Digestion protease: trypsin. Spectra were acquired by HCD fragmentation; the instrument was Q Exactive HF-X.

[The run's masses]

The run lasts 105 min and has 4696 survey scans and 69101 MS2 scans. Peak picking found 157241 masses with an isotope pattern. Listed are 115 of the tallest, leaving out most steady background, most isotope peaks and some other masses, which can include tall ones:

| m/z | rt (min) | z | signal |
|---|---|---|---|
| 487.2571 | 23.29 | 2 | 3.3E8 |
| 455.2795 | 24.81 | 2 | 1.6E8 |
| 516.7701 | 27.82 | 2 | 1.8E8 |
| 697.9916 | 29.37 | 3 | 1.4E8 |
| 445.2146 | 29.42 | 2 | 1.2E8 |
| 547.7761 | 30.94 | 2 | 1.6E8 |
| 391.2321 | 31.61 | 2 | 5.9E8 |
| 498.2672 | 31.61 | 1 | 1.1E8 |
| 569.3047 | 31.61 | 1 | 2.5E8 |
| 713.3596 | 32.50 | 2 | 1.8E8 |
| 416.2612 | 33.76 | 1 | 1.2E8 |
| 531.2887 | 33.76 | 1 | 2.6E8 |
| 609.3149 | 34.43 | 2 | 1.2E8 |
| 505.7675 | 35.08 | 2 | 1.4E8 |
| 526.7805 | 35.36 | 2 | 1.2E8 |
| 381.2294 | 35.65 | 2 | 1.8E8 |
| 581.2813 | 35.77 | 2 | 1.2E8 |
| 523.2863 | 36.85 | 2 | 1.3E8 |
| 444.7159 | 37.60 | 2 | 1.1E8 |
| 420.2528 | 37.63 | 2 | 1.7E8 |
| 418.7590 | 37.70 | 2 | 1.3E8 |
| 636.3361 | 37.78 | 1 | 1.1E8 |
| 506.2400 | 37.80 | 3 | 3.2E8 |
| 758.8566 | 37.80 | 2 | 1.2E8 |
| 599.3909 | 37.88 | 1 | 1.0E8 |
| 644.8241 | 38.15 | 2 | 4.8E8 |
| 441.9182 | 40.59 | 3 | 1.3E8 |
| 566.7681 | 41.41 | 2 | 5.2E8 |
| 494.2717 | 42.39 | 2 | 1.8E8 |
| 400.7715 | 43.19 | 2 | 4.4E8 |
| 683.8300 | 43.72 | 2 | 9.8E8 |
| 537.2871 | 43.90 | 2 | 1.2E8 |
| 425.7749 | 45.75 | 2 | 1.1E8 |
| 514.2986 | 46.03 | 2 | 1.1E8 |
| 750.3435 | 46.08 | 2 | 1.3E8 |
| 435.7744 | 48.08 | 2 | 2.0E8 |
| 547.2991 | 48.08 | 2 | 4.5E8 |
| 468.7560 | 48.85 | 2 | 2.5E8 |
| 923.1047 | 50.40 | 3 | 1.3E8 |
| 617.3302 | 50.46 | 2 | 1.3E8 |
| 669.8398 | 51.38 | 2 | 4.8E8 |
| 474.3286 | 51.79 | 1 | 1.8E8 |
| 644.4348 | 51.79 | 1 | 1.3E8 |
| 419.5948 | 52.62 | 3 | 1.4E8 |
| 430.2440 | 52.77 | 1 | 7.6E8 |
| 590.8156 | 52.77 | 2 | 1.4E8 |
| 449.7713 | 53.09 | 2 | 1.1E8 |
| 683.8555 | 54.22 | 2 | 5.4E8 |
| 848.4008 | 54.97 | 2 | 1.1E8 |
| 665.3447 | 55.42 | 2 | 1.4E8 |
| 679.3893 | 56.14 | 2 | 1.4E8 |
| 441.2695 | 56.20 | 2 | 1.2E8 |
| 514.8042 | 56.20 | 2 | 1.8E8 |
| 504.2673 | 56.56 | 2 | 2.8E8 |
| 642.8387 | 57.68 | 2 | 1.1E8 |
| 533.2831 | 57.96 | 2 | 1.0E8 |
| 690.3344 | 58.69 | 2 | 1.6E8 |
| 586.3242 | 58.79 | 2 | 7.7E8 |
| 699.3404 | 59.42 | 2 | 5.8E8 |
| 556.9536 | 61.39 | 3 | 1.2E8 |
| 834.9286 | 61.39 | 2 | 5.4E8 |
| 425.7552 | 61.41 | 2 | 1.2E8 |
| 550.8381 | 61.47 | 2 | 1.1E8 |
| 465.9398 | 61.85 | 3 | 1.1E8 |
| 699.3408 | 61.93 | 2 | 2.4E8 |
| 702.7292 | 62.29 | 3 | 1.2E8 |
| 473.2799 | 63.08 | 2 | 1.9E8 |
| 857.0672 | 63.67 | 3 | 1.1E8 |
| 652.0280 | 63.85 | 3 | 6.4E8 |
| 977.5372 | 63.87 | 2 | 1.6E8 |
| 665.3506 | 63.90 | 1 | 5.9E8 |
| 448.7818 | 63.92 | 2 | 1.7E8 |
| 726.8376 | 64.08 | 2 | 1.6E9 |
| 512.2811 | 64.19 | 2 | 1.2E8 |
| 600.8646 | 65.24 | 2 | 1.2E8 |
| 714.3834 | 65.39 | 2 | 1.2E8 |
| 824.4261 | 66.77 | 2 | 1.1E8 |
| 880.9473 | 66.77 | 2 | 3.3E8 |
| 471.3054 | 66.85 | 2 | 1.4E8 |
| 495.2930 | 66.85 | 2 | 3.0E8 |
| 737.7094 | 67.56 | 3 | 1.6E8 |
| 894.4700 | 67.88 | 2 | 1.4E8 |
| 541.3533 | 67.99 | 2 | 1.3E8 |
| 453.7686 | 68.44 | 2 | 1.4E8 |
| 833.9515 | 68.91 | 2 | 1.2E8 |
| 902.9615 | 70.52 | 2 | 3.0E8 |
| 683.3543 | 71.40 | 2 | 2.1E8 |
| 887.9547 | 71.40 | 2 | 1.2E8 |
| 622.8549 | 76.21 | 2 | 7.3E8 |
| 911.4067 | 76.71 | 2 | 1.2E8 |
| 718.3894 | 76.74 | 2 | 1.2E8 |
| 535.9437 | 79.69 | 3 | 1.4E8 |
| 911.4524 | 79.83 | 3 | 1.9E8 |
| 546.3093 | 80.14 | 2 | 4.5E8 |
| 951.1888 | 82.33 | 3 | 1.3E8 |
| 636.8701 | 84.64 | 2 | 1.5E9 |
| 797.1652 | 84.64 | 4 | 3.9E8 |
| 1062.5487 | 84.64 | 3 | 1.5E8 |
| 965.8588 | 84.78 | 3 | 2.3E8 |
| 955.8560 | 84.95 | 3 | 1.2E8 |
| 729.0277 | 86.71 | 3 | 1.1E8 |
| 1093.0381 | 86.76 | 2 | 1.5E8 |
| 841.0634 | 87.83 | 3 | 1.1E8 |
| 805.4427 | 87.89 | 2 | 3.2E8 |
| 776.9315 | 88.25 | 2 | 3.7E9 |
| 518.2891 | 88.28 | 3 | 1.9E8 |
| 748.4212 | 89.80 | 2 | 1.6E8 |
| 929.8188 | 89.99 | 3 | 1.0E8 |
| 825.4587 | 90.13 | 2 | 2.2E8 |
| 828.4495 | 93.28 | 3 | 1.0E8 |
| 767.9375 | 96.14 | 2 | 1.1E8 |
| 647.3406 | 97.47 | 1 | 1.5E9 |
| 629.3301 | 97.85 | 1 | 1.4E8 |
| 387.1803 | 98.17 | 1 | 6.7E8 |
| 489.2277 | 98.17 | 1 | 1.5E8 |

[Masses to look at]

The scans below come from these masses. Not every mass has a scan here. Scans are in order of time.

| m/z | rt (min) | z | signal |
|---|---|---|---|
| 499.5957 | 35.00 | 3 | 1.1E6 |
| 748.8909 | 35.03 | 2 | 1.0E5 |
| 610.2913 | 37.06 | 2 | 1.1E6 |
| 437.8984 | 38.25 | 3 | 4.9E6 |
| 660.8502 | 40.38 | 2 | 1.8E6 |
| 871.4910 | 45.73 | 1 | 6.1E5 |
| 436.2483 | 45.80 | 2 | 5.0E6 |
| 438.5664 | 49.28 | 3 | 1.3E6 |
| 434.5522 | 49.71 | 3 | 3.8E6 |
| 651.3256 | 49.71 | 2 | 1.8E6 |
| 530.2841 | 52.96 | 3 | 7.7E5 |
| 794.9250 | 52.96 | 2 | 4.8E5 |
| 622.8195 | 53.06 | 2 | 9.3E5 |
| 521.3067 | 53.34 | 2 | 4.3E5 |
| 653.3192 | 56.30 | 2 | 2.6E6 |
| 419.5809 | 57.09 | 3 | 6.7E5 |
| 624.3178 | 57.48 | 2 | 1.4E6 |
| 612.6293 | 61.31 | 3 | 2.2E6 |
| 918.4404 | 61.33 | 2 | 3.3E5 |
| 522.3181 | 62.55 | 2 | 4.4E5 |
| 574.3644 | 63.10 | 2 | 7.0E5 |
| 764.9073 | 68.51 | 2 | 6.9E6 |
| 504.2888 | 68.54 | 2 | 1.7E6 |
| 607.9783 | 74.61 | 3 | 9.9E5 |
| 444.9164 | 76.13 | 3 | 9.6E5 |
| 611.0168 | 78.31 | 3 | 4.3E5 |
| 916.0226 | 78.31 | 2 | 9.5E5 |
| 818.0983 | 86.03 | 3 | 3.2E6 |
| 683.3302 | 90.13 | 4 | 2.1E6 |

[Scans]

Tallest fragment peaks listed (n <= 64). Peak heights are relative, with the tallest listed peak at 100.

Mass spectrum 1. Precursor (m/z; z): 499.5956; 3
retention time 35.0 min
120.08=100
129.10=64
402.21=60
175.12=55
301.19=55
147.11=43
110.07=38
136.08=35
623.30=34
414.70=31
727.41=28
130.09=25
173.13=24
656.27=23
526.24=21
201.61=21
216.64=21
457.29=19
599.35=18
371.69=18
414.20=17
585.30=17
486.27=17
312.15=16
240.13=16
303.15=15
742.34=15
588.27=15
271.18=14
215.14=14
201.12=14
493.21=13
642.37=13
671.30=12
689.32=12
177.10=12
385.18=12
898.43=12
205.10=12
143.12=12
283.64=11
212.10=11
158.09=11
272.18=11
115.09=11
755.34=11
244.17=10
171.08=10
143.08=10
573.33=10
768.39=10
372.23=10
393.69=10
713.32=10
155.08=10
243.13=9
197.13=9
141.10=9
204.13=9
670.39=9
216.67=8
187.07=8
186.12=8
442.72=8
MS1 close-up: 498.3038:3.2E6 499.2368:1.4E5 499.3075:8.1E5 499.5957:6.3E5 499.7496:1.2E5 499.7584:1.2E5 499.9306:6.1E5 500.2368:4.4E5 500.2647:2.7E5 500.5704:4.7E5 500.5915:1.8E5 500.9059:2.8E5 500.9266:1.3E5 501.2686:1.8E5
Likeliest peptide: RHGQSGFGALNAPGK (firm, 99%)
Peak labels: imm(H) at 110.07, imm(F) at 120.08, y1-H2O at 129.10, y1-NH3 at 130.09, y1 at 147.11, y2-H2O at 186.12, y2 at 204.13, b4++ at 240.13, b5++ at 283.64, y3 at 301.19, b6-H2O++ at 303.15, b6++ at 312.15, y4 at 372.23, b8++ at 414.20, y5 at 486.27, y6 at 599.35, b6 at 623.30, y7 at 670.39, y8 at 727.41, b9 at 898.43

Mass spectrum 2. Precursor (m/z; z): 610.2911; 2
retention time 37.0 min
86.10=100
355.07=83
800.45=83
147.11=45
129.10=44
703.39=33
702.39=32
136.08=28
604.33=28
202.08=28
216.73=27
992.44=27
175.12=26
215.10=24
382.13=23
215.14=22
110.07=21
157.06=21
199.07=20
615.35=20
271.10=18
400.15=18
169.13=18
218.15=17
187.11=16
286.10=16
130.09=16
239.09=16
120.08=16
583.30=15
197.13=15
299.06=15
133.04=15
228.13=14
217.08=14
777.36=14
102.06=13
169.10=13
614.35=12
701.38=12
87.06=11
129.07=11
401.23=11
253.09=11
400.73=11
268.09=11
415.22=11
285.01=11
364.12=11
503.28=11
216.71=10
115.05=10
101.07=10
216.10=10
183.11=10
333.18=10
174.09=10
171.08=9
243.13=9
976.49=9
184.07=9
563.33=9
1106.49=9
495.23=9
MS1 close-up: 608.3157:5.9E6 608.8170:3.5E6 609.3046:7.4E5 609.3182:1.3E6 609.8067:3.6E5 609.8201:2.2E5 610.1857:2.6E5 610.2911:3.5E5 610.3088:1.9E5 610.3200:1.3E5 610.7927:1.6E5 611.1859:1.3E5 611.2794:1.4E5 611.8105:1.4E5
Likeliest peptide: INSQNEDMLR (tentative, 60%)
Peak labels: imm(L/I) at 86.10, imm(N) at 87.06, imm(Q) at 101.07, imm(E) at 102.06, y1 at 175.12, b2 at 228.13, y6 at 777.36, y8 at 992.44, y9 at 1106.49

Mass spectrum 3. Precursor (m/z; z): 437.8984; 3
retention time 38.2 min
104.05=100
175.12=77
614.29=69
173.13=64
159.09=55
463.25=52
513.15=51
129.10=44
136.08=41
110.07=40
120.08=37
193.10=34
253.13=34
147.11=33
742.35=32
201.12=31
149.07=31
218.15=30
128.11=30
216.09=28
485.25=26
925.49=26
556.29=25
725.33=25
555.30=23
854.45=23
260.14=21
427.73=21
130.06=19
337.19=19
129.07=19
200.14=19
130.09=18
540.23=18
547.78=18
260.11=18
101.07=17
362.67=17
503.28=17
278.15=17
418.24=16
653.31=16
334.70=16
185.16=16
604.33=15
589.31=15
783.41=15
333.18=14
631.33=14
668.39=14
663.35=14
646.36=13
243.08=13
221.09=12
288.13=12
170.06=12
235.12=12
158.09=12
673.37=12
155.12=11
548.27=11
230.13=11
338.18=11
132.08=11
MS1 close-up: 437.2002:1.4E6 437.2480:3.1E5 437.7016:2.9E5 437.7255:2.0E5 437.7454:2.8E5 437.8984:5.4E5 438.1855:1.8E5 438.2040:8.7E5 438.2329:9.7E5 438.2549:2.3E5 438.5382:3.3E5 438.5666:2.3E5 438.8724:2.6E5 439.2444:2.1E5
Likeliest peptide: no confident match

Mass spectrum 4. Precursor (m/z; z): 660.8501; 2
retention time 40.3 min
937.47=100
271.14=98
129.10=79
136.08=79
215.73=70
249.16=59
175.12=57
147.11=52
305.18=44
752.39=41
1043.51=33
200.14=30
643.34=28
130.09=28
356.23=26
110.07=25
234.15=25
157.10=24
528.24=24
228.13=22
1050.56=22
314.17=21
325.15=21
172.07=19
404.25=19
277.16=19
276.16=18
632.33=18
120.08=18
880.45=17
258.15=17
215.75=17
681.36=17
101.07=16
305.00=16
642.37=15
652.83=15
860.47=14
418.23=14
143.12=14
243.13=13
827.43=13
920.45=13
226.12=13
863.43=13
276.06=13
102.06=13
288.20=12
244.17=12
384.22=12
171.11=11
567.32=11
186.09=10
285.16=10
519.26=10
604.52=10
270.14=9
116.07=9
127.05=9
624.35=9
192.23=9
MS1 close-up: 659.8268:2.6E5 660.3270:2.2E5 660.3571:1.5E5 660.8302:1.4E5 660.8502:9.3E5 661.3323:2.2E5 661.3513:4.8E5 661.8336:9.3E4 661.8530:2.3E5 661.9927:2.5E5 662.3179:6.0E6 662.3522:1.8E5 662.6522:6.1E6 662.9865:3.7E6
Likeliest peptide: VGNLGQANYVASK (firm, 99%)
Peak labels: imm(Q) at 101.07, a2 at 129.10, y1-NH3 at 130.09, imm(Y) at 136.08, int. LG-CO at 143.12, y1 at 147.11, b2 at 157.10, int. LG at 171.11, int. GN at 172.07, int. GQ at 186.09, int. NL-CO at 200.14, int. NL at 228.13, y2 at 234.15, int. VAS at 258.15, b3 at 271.14, int. GNL at 285.16, y3 at 305.18, a4 at 356.23, b4 at 384.22, y4 at 404.25, y5 at 567.32, y6 at 681.36, y7 at 752.39, y8-NH3 at 863.43, y8 at 880.45, y9-NH3 at 920.45, y9 at 937.47, y10 at 1050.56

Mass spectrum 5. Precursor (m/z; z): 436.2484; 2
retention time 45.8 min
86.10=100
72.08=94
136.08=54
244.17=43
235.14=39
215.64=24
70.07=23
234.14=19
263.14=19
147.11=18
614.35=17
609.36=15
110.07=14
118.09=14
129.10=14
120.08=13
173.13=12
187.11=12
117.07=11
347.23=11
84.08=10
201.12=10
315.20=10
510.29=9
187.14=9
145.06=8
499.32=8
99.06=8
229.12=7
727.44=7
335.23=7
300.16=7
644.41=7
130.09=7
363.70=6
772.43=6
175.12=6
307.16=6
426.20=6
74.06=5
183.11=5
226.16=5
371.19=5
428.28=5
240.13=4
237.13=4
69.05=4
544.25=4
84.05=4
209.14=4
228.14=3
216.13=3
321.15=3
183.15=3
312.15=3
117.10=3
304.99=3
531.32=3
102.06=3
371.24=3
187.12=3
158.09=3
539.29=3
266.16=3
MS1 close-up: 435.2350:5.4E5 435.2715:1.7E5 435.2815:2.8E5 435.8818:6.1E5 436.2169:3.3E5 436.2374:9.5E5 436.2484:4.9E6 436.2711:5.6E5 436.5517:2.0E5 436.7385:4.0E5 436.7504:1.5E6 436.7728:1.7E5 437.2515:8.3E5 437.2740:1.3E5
Likeliest peptide: GSLDALAPK (firm, 99%)
Peak labels: imm(P) at 70.07, imm(K-NH3) at 84.08, imm(L/I) at 86.10, a2 at 117.07, y1-H2O at 129.10, y1-NH3 at 130.09, b2 at 145.06, y1 at 147.11, y2-H2O at 226.16, b3-H2O at 240.13, y2 at 244.17, int. LDA at 300.16, y3 at 315.20, int. DALA at 371.19, b5-H2O at 426.20, y4 at 428.28, y5 at 499.32, y6 at 614.35, y7 at 727.44

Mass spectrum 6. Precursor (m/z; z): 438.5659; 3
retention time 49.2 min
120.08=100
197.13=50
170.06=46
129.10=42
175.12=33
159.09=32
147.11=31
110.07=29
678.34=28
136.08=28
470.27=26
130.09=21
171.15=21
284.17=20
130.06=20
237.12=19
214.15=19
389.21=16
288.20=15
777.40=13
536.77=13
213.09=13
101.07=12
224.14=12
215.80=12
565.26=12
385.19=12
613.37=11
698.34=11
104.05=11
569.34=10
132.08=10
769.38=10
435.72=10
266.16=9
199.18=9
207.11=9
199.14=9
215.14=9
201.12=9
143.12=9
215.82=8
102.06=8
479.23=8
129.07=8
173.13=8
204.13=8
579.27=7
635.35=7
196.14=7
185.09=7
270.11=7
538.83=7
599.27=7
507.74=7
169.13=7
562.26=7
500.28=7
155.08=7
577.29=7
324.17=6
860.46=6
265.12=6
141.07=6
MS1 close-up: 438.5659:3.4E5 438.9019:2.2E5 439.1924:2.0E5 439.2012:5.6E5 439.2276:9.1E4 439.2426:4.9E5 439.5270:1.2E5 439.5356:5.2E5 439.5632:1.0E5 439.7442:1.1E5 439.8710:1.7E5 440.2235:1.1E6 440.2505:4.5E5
Likeliest peptide: QLPDGSFVSVHK (good, 95%)
Peak labels: a1 at 101.07, imm(H) at 110.07, imm(F) at 120.08, y1-H2O at 129.10, y1-NH3 at 130.09, y1 at 147.11, a2 at 214.15, b2-H2O at 224.14, y2-H2O at 266.16, int. PDG at 270.11, y2 at 284.17, int. SVH at 324.17, y4 at 470.27, y10++ at 536.77, y5 at 569.34, y8 at 860.46

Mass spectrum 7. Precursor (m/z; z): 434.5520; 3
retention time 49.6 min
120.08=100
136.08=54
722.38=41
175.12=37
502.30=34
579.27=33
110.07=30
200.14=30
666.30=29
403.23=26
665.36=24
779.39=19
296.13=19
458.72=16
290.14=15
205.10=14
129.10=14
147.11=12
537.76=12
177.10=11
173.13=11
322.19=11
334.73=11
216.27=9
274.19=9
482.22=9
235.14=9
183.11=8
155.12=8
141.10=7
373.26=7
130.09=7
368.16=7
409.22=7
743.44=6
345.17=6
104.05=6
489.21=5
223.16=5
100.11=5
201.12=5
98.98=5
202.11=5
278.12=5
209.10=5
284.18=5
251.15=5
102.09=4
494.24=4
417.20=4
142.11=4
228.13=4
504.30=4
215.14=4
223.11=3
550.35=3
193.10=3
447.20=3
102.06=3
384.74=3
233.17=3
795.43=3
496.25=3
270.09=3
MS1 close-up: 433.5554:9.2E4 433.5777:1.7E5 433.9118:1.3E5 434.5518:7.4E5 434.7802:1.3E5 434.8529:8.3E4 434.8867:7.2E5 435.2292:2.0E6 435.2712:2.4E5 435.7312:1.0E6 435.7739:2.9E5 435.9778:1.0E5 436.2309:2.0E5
Likeliest peptide: NLSAHISPC(+57.02)FR (firm, 99%)
Peak labels: imm(H) at 110.07, imm(F) at 120.08, int. LS-CO at 173.13, y1 at 175.12, int. LS-H2O at 183.11, a2 at 200.14, int. LS at 201.12, int. AH at 209.10, int. HI-CO at 223.16, b2 at 228.13, int. HI at 251.15, int. SAH-H2O at 278.12, y4++ at 290.14, int. SAH at 296.13, y2 at 322.19, int. LSAH at 409.22, y7++ at 458.72, y3 at 482.22, y8++ at 494.24, y9++ at 537.76, y4 at 579.27, y5 at 666.30, y6 at 779.39

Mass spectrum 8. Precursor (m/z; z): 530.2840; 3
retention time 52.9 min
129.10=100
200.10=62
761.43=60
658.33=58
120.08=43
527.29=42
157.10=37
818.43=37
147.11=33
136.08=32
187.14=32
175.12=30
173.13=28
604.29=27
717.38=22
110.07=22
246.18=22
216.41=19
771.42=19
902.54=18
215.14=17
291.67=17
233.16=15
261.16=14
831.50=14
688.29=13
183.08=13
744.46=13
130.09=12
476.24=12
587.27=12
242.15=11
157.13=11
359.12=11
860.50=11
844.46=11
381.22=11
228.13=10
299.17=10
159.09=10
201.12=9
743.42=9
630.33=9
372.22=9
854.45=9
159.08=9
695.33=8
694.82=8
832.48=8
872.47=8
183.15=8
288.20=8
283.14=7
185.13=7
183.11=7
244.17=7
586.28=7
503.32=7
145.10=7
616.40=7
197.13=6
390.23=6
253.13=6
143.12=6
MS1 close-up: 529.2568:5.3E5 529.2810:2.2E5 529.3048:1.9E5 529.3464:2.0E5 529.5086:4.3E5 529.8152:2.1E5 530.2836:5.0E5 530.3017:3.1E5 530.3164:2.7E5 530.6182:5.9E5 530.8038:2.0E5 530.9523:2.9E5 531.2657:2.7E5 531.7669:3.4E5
Likeliest peptide: IRQEMITLQDDVK (firm, 99%)
Peak labels: y1-H2O at 129.10, y1-NH3 at 130.09, y1 at 147.11, y2 at 246.18, int. QDD at 359.12, y4 at 476.24, b4 at 527.29, y5-H2O at 586.28, y5-NH3 at 587.27, y5 at 604.29, b5 at 658.33, y6 at 717.38, b6 at 771.42, y7 at 818.43, b7-H2O at 854.45, b7 at 872.47

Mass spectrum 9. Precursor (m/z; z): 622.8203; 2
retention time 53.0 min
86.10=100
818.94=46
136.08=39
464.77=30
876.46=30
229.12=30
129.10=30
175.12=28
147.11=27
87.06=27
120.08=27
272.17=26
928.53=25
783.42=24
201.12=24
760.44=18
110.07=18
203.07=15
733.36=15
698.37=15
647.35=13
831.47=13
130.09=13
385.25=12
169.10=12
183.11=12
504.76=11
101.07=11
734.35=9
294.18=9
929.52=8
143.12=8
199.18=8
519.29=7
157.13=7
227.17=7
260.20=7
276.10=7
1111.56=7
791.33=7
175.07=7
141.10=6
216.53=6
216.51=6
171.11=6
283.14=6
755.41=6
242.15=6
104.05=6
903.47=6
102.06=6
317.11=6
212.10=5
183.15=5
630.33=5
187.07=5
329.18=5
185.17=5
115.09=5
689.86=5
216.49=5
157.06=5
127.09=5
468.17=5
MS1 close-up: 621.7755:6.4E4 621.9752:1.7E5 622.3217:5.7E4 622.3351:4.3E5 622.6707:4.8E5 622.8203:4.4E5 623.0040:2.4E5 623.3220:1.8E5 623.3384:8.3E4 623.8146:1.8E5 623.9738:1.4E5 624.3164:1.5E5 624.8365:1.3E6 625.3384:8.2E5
Likeliest peptide: SDNPAIQC(+57.02)VLK (firm, 99%)
Peak labels: imm(L/I) at 86.10, imm(N) at 87.06, imm(Q) at 101.07, y1-H2O at 129.10, y1-NH3 at 130.09, y1 at 147.11, a2 at 175.07, b2 at 203.07, y2 at 260.20, int. NPA at 283.14, b3 at 317.11, y8++ at 464.77, b5-NH3 at 468.17, y4 at 519.29, y5-NH3 at 630.33, y5 at 647.35, y6 at 760.44, y7 at 831.47, y8 at 928.53

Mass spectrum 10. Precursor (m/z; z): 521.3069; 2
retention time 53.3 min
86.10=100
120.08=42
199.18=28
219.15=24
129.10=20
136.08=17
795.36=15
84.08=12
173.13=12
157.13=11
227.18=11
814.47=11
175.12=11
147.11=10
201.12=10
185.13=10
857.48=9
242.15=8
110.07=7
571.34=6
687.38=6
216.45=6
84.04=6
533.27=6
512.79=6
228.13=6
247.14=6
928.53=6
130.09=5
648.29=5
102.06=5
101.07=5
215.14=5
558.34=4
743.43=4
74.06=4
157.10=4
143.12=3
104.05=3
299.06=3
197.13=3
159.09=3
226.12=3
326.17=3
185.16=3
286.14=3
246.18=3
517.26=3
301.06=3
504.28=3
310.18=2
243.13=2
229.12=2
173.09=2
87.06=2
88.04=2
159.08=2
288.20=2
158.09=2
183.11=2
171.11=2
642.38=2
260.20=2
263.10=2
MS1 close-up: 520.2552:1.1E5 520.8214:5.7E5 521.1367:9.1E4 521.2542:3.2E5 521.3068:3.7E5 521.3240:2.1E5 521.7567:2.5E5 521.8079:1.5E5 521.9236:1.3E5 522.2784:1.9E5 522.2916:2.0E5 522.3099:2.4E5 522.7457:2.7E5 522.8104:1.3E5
Likeliest peptide: IAGLEAQLAR (firm, 99%)
Peak labels: imm(E-H2O) at 84.04, imm(L/I) at 86.10, imm(Q) at 101.07, imm(E) at 102.06, a2 at 157.13, y1-NH3 at 158.09, y1 at 175.12, b2 at 185.13, b3 at 242.15, precursor-NH3++ at 512.79, y5 at 558.34, y6 at 687.38, y8 at 857.48, y9 at 928.53

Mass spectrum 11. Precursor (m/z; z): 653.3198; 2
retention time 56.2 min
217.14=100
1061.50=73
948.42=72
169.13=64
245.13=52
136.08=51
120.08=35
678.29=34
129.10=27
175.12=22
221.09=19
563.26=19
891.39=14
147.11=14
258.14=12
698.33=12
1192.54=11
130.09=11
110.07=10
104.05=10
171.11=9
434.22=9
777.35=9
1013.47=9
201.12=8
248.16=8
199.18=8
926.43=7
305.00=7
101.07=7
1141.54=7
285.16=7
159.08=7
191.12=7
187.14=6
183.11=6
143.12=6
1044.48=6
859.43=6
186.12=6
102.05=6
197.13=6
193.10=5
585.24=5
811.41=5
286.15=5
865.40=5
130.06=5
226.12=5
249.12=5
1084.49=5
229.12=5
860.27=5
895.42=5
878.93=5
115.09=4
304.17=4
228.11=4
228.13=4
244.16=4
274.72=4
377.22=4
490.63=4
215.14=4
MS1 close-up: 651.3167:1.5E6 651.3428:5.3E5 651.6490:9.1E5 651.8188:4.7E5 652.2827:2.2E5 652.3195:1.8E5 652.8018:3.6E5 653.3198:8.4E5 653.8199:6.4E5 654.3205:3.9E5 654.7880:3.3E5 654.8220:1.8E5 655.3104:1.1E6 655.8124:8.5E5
Likeliest peptide: IMLGNVDEMQR (firm, 99%)
Peak labels: imm(Q) at 101.07, imm(E) at 102.05, imm(M) at 104.05, int. LG-CO at 143.12, int. LG at 171.11, y1 at 175.12, a2 at 217.14, b2 at 245.13, int. LGN at 285.16, y2-NH3 at 286.15, y3 at 434.22, y4 at 563.26, y5 at 678.29, y6 at 777.35, y7 at 891.39, y8 at 948.42, y9-NH3 at 1044.48, y9 at 1061.50, y10 at 1192.54

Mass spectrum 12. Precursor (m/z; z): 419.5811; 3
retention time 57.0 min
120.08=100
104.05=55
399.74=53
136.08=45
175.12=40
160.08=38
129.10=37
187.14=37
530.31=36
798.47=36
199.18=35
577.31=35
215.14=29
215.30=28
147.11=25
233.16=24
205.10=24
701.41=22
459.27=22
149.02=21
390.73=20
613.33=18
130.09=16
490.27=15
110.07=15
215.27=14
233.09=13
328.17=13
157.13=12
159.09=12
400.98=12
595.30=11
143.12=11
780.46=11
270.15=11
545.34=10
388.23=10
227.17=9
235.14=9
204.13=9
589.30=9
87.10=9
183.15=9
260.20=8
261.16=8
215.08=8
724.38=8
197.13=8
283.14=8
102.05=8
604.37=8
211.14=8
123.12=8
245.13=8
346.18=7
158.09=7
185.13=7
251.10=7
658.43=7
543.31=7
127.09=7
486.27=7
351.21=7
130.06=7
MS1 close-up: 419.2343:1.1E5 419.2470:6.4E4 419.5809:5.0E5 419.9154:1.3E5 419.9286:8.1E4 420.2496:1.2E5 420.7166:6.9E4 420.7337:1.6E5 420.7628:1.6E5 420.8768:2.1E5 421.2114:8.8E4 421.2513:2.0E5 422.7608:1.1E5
Likeliest peptide: MTILPPTDKLK (firm, 99%)
Peak labels: imm(M) at 104.05, y1-H2O at 129.10, y1-NH3 at 130.09, y1 at 147.11, a2 at 205.10, b2-H2O at 215.08, b2 at 233.09, y2 at 260.20, b3-H2O at 328.17, b3 at 346.18, y6++ at 351.21, y7-H2O++ at 390.73, y7++ at 399.74, b4 at 459.27, y5 at 604.37, y6 at 701.41, y7-H2O at 780.46, y7 at 798.47

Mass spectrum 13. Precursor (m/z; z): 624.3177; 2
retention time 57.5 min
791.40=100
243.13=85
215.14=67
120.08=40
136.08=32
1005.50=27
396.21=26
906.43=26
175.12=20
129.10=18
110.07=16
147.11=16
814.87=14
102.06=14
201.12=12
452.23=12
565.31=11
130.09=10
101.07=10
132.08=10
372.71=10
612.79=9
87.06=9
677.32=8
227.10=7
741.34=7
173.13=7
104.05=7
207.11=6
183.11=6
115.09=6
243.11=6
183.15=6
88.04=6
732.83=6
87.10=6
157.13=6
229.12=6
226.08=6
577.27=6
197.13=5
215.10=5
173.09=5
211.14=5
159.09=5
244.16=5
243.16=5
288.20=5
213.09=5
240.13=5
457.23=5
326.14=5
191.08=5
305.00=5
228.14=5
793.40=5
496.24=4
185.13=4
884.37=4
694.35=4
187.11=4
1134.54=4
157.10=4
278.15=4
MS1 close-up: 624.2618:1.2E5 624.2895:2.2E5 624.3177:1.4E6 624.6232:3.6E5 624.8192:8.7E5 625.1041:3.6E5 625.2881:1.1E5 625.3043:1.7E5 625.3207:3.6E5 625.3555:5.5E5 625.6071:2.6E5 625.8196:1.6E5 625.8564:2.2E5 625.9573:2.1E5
Likeliest peptide: LEVDPELGGYR (firm, 99%)
Peak labels: imm(D) at 88.04, imm(E) at 102.06, imm(Y) at 136.08, y1 at 175.12, int. VD-CO at 187.11, int. EV-CO at 201.12, int. DP at 213.09, int. VD at 215.10, a2 at 215.14, int. PE at 227.10, int. LGG at 228.14, int. EV at 229.12, b2 at 243.13, y7++ at 396.21, y4 at 452.23, b4 at 457.23, y5 at 565.31, y6 at 694.35, y7 at 791.40, y8 at 906.43, y9 at 1005.50, y10 at 1134.54

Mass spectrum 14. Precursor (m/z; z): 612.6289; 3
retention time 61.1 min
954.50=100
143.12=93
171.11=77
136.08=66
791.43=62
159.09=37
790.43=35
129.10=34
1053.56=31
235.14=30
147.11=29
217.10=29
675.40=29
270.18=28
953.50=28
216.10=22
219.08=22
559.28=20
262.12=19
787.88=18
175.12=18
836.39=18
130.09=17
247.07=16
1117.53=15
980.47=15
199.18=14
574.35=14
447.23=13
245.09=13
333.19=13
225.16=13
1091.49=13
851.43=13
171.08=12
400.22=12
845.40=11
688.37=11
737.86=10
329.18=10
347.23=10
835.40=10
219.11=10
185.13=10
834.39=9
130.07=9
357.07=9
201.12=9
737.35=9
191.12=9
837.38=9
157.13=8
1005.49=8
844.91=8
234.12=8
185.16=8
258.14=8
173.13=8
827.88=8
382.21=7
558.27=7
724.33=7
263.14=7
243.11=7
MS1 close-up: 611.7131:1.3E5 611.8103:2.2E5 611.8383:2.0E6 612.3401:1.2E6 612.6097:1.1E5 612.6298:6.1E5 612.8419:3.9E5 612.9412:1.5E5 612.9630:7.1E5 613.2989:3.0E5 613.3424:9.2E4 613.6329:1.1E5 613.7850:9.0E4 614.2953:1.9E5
Likeliest peptide: FNTNLEHEYIQNWK (firm, 99%)
Peak labels: y1-H2O at 129.10, y1-NH3 at 130.09, imm(Y) at 136.08, y1 at 147.11, imm(W) at 159.09, a2 at 234.12, b2-NH3 at 245.09, b2 at 262.12, int. TNL at 329.18, y2 at 333.19, y3 at 447.23, y4-NH3 at 558.27, y8++ at 559.28, y5 at 688.37, y11++ at 737.35, y11++ iso1 at 737.86, y12++ at 787.88, b13-H2O++ at 836.39, y13++ at 844.91, b13++ at 845.40, y6 at 851.43, y7 at 980.47, y8 at 1117.53
Likely co-fragmented peptide: GIVYDTGGLSIK/2 at m/z 611.84, with b2 at 171.11, b3 at 270.18, y3 at 347.23, y6 at 574.35, y7 at 675.40, y8 at 790.43, y9 at 953.50

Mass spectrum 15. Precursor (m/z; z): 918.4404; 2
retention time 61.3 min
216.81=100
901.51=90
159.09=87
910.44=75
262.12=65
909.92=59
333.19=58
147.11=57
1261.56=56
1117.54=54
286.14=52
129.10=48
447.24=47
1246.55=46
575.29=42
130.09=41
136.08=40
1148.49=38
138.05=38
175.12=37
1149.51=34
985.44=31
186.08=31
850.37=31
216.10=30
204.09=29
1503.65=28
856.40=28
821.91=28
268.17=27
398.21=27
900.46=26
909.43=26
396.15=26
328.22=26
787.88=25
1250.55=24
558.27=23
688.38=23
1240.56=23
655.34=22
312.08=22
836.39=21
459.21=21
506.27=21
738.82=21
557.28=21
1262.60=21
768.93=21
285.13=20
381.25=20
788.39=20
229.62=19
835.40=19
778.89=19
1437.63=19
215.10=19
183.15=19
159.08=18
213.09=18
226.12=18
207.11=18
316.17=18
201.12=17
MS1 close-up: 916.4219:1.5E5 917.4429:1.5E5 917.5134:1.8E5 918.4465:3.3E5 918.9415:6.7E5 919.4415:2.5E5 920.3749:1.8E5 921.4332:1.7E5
Same neutral mass as scan 14, in a different charge state and at about the same time. Recurring here: scan 14's b2, y1, y2, y3, y5, y8 and y12++.
Likeliest peptide: FNTNLEHEYIQNWK (firm, 99%)
Peak labels: y1-H2O at 129.10, y1-NH3 at 130.09, imm(Y) at 136.08, y1 at 147.11, imm(W) at 159.09, int. NT at 216.10, b2 at 262.12, y2-NH3 at 316.17, y2 at 333.19, int. EHE at 396.15, y3 at 447.24, b4-H2O at 459.21, y4-H2O at 557.28, y4-NH3 at 558.27, y4 at 575.29, y5 at 688.38, y12-H2O++ at 778.89, y12++ at 787.88, b13-H2O++ at 836.39, b7 at 856.40, precursor-H2O++ at 909.43, precursor-NH3++ at 909.92, b8 at 985.44, y8 at 1117.54, b9 at 1148.49, b10 at 1261.56

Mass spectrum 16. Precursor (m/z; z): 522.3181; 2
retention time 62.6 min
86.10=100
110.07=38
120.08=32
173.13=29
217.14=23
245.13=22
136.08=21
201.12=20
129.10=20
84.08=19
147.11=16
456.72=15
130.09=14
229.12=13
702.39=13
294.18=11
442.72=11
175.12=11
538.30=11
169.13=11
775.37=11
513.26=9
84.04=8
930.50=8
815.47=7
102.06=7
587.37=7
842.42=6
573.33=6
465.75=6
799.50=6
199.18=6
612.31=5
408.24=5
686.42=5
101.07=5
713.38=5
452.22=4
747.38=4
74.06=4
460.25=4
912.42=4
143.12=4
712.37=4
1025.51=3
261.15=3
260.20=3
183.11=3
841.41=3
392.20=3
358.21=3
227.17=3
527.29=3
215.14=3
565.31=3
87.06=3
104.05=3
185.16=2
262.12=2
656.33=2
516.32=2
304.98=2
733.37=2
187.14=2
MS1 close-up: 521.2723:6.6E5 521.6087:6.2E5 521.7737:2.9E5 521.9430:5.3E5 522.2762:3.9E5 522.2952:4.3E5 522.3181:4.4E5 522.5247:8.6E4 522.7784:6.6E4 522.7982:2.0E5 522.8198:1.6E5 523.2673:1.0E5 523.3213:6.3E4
Likeliest peptide: IMIILAQNK (firm, 99%)
Peak labels: imm(Q-NH3) at 84.04, imm(K-NH3) at 84.08, imm(L/I) at 86.10, imm(N) at 87.06, imm(Q) at 101.07, imm(M) at 104.05, y1-H2O at 129.10, y1-NH3 at 130.09, y1 at 147.11, a2 at 217.14, b2 at 245.13, y2 at 261.15, b3 at 358.21, y4 at 460.25, y5 at 573.33, y6 at 686.42, y7 at 799.50

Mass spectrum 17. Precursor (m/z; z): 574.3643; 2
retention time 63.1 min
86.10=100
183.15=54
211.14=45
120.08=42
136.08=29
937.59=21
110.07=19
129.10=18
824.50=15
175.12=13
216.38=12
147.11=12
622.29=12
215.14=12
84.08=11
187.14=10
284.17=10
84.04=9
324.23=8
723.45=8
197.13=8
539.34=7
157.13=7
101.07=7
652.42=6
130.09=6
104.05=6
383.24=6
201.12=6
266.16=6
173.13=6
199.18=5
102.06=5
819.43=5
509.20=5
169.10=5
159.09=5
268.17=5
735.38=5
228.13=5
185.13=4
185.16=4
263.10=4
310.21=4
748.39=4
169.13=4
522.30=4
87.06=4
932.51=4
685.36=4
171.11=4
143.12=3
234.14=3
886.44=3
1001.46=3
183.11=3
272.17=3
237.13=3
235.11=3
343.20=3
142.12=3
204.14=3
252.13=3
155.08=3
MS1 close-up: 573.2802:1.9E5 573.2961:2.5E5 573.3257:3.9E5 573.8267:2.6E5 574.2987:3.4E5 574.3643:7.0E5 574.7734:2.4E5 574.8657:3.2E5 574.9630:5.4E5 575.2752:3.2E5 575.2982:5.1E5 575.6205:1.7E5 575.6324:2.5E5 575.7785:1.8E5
Likeliest peptide: PIITAIGVVHK (firm, 99%)
Peak labels: imm(K-NH3) at 84.08, imm(L/I) at 86.10, imm(H) at 110.07, y1-H2O at 129.10, y1-NH3 at 130.09, int. IG-CO at 143.12, y1 at 147.11, int. AI-CO at 157.13, int. IG at 171.11, a2 at 183.15, int. AI at 185.13, int. IT-CO at 187.14, int. IT-H2O at 197.13, b2 at 211.14, int. IT at 215.14, int. VH at 237.13, y2-H2O at 266.16, y2 at 284.17, b3 at 324.23, int. TAIG at 343.20, y3 at 383.24, y5-NH3 at 522.30, y5 at 539.34, y6 at 652.42, y7 at 723.45, y8 at 824.50, y9 at 937.59

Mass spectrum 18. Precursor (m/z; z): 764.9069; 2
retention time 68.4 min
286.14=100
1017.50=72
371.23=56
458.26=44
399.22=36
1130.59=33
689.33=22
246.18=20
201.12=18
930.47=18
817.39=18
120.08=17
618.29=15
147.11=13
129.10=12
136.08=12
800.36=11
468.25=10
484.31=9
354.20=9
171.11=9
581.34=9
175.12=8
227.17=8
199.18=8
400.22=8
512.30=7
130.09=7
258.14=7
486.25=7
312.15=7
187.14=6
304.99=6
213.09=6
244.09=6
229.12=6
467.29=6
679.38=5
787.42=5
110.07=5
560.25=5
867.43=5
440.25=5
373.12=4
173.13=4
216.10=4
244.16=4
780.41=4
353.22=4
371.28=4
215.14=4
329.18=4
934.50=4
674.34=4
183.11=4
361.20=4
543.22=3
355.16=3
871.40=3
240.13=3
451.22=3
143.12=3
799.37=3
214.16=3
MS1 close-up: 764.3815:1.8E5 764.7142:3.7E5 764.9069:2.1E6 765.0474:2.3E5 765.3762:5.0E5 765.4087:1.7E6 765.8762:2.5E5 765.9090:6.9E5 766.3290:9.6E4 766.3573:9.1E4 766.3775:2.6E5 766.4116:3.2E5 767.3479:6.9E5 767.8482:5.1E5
Likeliest peptide: LGDIISLQAC(+57.02)PDVK (firm, 99%)
Peak labels: y1-H2O at 129.10, y1-NH3 at 130.09, a2 at 143.12, y1 at 147.11, b2 at 171.11, int. IS-CO at 173.13, int. IS-H2O at 183.11, int. II-CO at 199.18, int. IS at 201.12, int. PD at 213.09, int. II at 227.17, int. DI at 229.12, y2 at 246.18, a3 at 258.14, b3 at 286.14, int. PDV at 312.15, int. SLQ at 329.18, y3 at 361.20, a4 at 371.23, int. C(+57.02)PD at 373.12, b4 at 399.22, int. SLQA at 400.22, y4-H2O at 440.25, y4 at 458.26, a5 at 484.31, b5 at 512.30, y5 at 618.29, y6 at 689.33, y7-H2O at 799.37, y7-NH3 at 800.36, y7 at 817.39, y8 at 930.47, y9 at 1017.50, y10 at 1130.59

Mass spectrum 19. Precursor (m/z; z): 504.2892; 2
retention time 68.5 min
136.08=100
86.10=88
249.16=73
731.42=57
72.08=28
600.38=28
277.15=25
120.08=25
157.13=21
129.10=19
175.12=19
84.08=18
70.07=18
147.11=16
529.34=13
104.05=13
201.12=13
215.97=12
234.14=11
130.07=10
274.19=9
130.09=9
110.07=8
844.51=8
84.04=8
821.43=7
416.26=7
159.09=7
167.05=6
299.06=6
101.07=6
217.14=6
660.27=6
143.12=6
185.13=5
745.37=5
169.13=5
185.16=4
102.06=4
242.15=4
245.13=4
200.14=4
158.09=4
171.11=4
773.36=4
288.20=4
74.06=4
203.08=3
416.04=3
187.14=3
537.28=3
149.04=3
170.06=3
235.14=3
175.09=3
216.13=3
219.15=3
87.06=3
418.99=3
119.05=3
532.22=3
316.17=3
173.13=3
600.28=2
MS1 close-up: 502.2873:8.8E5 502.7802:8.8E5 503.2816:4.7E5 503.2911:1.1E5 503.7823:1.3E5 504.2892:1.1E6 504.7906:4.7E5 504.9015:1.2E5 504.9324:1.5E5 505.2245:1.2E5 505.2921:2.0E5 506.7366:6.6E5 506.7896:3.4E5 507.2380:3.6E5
Likeliest peptide: YLMALQIR (firm, 99%)
Peak labels: imm(Q-NH3) at 84.04, imm(L/I) at 86.10, imm(Q) at 101.07, imm(M) at 104.05, imm(Y) at 136.08, int. AL-CO at 157.13, y1-NH3 at 158.09, int. MA-CO at 175.09, y1 at 175.12, int. AL at 185.13, int. MA at 203.08, int. LM-CO at 217.14, int. LQ at 242.15, int. LM at 245.13, a2 at 249.16, b2 at 277.15, y2 at 288.20, int. LMA at 316.17, y3 at 416.26, y4 at 529.34, y5 at 600.38, y6 at 731.42, y7 at 844.51

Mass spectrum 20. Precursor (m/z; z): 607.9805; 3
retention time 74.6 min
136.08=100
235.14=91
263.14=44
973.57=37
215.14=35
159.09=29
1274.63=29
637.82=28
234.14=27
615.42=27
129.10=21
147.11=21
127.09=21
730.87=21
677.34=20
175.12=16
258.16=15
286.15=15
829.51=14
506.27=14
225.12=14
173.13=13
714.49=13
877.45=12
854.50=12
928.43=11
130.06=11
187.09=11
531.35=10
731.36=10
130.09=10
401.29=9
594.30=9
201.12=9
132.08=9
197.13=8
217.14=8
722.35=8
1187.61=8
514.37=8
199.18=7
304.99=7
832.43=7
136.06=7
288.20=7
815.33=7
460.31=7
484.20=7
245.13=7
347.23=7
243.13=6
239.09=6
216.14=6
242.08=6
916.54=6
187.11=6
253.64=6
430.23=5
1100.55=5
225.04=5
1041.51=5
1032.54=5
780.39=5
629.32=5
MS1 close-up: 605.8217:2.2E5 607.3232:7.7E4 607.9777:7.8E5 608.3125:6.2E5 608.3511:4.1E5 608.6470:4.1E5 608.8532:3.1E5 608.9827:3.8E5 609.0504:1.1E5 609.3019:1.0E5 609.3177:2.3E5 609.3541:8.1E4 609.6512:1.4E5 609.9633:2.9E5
Likeliest peptide: YVVWSSDMSHVALLSK (firm, 99%)
Peak labels: y1-H2O at 129.10, y1-NH3 at 130.09, imm(Y) at 136.08, y1 at 147.11, imm(W) at 159.09, int. LS-CO at 173.13, int. LS at 201.12, y2-H2O at 216.14, y2 at 234.14, a2 at 235.14, b2-H2O at 245.13, int. VW-CO at 258.16, b2 at 263.14, int. VW at 286.15, y3 at 347.23, y4 at 460.31, y5 at 531.35, y11++ at 594.30, y12-NH3++ at 629.32, y12++ at 637.82, b6 at 722.35, y13++ at 730.87, y14++ at 780.39, y8 at 854.50, y11 at 1187.61, y12 at 1274.63

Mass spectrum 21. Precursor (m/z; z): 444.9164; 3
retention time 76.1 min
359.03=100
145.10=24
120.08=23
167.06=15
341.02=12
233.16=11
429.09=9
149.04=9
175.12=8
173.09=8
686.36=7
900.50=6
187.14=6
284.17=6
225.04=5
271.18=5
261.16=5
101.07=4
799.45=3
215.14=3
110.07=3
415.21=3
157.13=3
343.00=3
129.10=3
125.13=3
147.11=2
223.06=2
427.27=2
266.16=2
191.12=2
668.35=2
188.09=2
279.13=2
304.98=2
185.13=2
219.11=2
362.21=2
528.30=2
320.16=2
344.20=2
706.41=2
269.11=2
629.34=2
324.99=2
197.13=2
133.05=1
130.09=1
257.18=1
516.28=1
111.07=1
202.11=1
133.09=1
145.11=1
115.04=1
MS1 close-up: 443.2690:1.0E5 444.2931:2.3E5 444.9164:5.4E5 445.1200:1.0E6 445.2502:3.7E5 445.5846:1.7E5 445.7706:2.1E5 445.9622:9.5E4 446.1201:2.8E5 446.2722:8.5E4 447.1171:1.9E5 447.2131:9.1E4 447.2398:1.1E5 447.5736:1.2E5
Likeliest peptide: TAFLTLGTLMHK (firm, 99%)
Peak labels: imm(H) at 110.07, imm(F) at 120.08, y1-H2O at 129.10, y1-NH3 at 130.09, a2 at 145.10, y1 at 147.11, b2 at 173.09, y2-H2O at 266.16, y2 at 284.17, b3 at 320.16, int. FLT-H2O at 344.20, int. FLT at 362.21, y3 at 415.21, b5-H2O at 516.28, y4 at 528.30, y5 at 629.34, y6-H2O at 668.35, y6 at 686.36, y7 at 799.45, y8 at 900.50

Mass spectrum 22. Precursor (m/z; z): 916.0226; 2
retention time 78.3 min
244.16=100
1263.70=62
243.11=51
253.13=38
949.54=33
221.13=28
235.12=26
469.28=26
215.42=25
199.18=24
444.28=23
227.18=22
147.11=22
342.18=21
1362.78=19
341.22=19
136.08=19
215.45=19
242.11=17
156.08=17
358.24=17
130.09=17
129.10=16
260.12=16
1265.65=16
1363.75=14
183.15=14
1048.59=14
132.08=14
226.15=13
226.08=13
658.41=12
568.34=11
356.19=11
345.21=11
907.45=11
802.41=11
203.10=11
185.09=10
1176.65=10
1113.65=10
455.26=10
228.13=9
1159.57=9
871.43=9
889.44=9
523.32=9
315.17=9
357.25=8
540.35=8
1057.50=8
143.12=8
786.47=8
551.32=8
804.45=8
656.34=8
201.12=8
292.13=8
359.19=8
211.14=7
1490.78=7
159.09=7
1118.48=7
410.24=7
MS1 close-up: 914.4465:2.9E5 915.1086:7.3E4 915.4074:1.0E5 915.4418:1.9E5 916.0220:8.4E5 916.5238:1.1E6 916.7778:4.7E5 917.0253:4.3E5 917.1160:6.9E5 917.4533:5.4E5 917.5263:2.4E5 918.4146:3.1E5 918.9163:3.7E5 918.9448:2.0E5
Likeliest peptide: LLNQVSQVYQTISIPK (firm, 99%)
Peak labels: y1-H2O at 129.10, y1-NH3 at 130.09, imm(Y) at 136.08, y1 at 147.11, int. IP-CO at 183.15, a2 at 199.18, int. IS at 201.12, int. IP at 211.14, y2-H2O at 226.15, b2 at 227.18, int. LN at 228.13, int. NQ at 243.11, y2 at 244.16, int. YQ at 292.13, int. QVS at 315.17, b3 at 341.22, int. NQV at 342.18, int. LNQ at 356.19, y3 at 357.25, y4 at 444.28, int. LNQV at 455.26, b4 at 469.28, a5 at 540.35, b5-NH3 at 551.32, b5 at 568.34, y6 at 658.41, y7 at 786.47, y8 at 949.54, y9 at 1048.59, y10 at 1176.65, y11 at 1263.70

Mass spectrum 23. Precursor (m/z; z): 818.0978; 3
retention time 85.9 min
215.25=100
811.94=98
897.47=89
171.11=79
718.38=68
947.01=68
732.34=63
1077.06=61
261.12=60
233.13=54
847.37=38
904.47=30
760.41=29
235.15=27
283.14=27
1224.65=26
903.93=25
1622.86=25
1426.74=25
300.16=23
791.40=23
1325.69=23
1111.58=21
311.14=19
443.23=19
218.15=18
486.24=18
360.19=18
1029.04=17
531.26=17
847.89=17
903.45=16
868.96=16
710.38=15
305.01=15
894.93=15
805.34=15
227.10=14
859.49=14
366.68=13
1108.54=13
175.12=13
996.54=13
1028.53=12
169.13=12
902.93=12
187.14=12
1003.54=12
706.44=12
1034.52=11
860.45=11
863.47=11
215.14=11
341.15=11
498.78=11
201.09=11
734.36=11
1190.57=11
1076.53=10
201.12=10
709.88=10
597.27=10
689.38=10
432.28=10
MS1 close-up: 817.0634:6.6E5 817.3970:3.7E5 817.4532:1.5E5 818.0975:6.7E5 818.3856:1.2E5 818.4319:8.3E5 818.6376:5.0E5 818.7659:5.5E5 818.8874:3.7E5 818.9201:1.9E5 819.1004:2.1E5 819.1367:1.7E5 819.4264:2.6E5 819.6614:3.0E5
Likeliest peptide: VAEPYVGNPVTTLDHVAEQTLAK (firm, 99%)
Peak labels: b2 at 171.11, int. TL-CO at 187.14, int. AE at 201.09, y2-NH3 at 201.12, int. TL at 215.14, y2 at 218.15, int. EP at 227.10, int. PY-CO at 233.13, int. PY at 261.12, b3 at 300.16, int. PYV at 360.19, y4 at 432.28, y9++ at 498.78, int. PYVGN at 531.26, y6 at 689.38, y20+++ at 718.38, y7 at 760.41, y15++ at 811.94, y8 at 859.49, y16-NH3++ at 860.45, y16++ at 868.96, y17++ at 897.47, y18++ at 947.01, y9 at 996.54, y19++ at 1028.53, y19++ iso1 at 1029.04, y20++ at 1077.06, y10 at 1111.58, y11 at 1224.65, y12 at 1325.69, y13 at 1426.74, y15 at 1622.86

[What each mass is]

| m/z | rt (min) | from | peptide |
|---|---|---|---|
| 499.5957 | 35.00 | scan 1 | RHGQSGFGALNAPGK |
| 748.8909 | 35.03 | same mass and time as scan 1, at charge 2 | RHGQSGFGALNAPGK |
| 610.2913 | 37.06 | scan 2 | INSQNEDMLR (uncertain) |
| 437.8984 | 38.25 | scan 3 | unassigned |
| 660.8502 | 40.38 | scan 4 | VGNLGQANYVASK |
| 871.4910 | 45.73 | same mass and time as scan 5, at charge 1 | GSLDALAPK |
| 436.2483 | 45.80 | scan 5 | GSLDALAPK |
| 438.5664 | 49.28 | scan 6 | QLPDGSFVSVHK |
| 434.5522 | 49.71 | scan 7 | NLSAHISPC(+57.02)FR |
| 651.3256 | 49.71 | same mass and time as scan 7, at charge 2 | NLSAHISPC(+57.02)FR |
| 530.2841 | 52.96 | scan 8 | IRQEMITLQDDVK |
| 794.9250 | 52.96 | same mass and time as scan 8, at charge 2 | IRQEMITLQDDVK |
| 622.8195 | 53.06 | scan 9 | SDNPAIQC(+57.02)VLK |
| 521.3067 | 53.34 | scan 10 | IAGLEAQLAR |
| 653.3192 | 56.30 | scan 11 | IMLGNVDEMQR |
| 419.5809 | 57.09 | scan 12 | MTILPPTDKLK |
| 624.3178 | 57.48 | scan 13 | LEVDPELGGYR |
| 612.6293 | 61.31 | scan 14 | FNTNLEHEYIQNWK |
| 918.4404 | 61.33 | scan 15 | FNTNLEHEYIQNWK |
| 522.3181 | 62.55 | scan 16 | IMIILAQNK |
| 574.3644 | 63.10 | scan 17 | PIITAIGVVHK |
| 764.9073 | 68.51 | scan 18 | LGDIISLQAC(+57.02)PDVK |
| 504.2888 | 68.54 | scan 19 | YLMALQIR |
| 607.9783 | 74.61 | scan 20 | YVVWSSDMSHVALLSK |
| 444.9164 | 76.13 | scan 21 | TAFLTLGTLMHK |
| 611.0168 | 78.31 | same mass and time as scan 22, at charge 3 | LLNQVSQVYQTISIPK |
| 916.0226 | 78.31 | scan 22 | LLNQVSQVYQTISIPK |
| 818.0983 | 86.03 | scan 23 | VAEPYVGNPVTTLDHVAEQTLAK |
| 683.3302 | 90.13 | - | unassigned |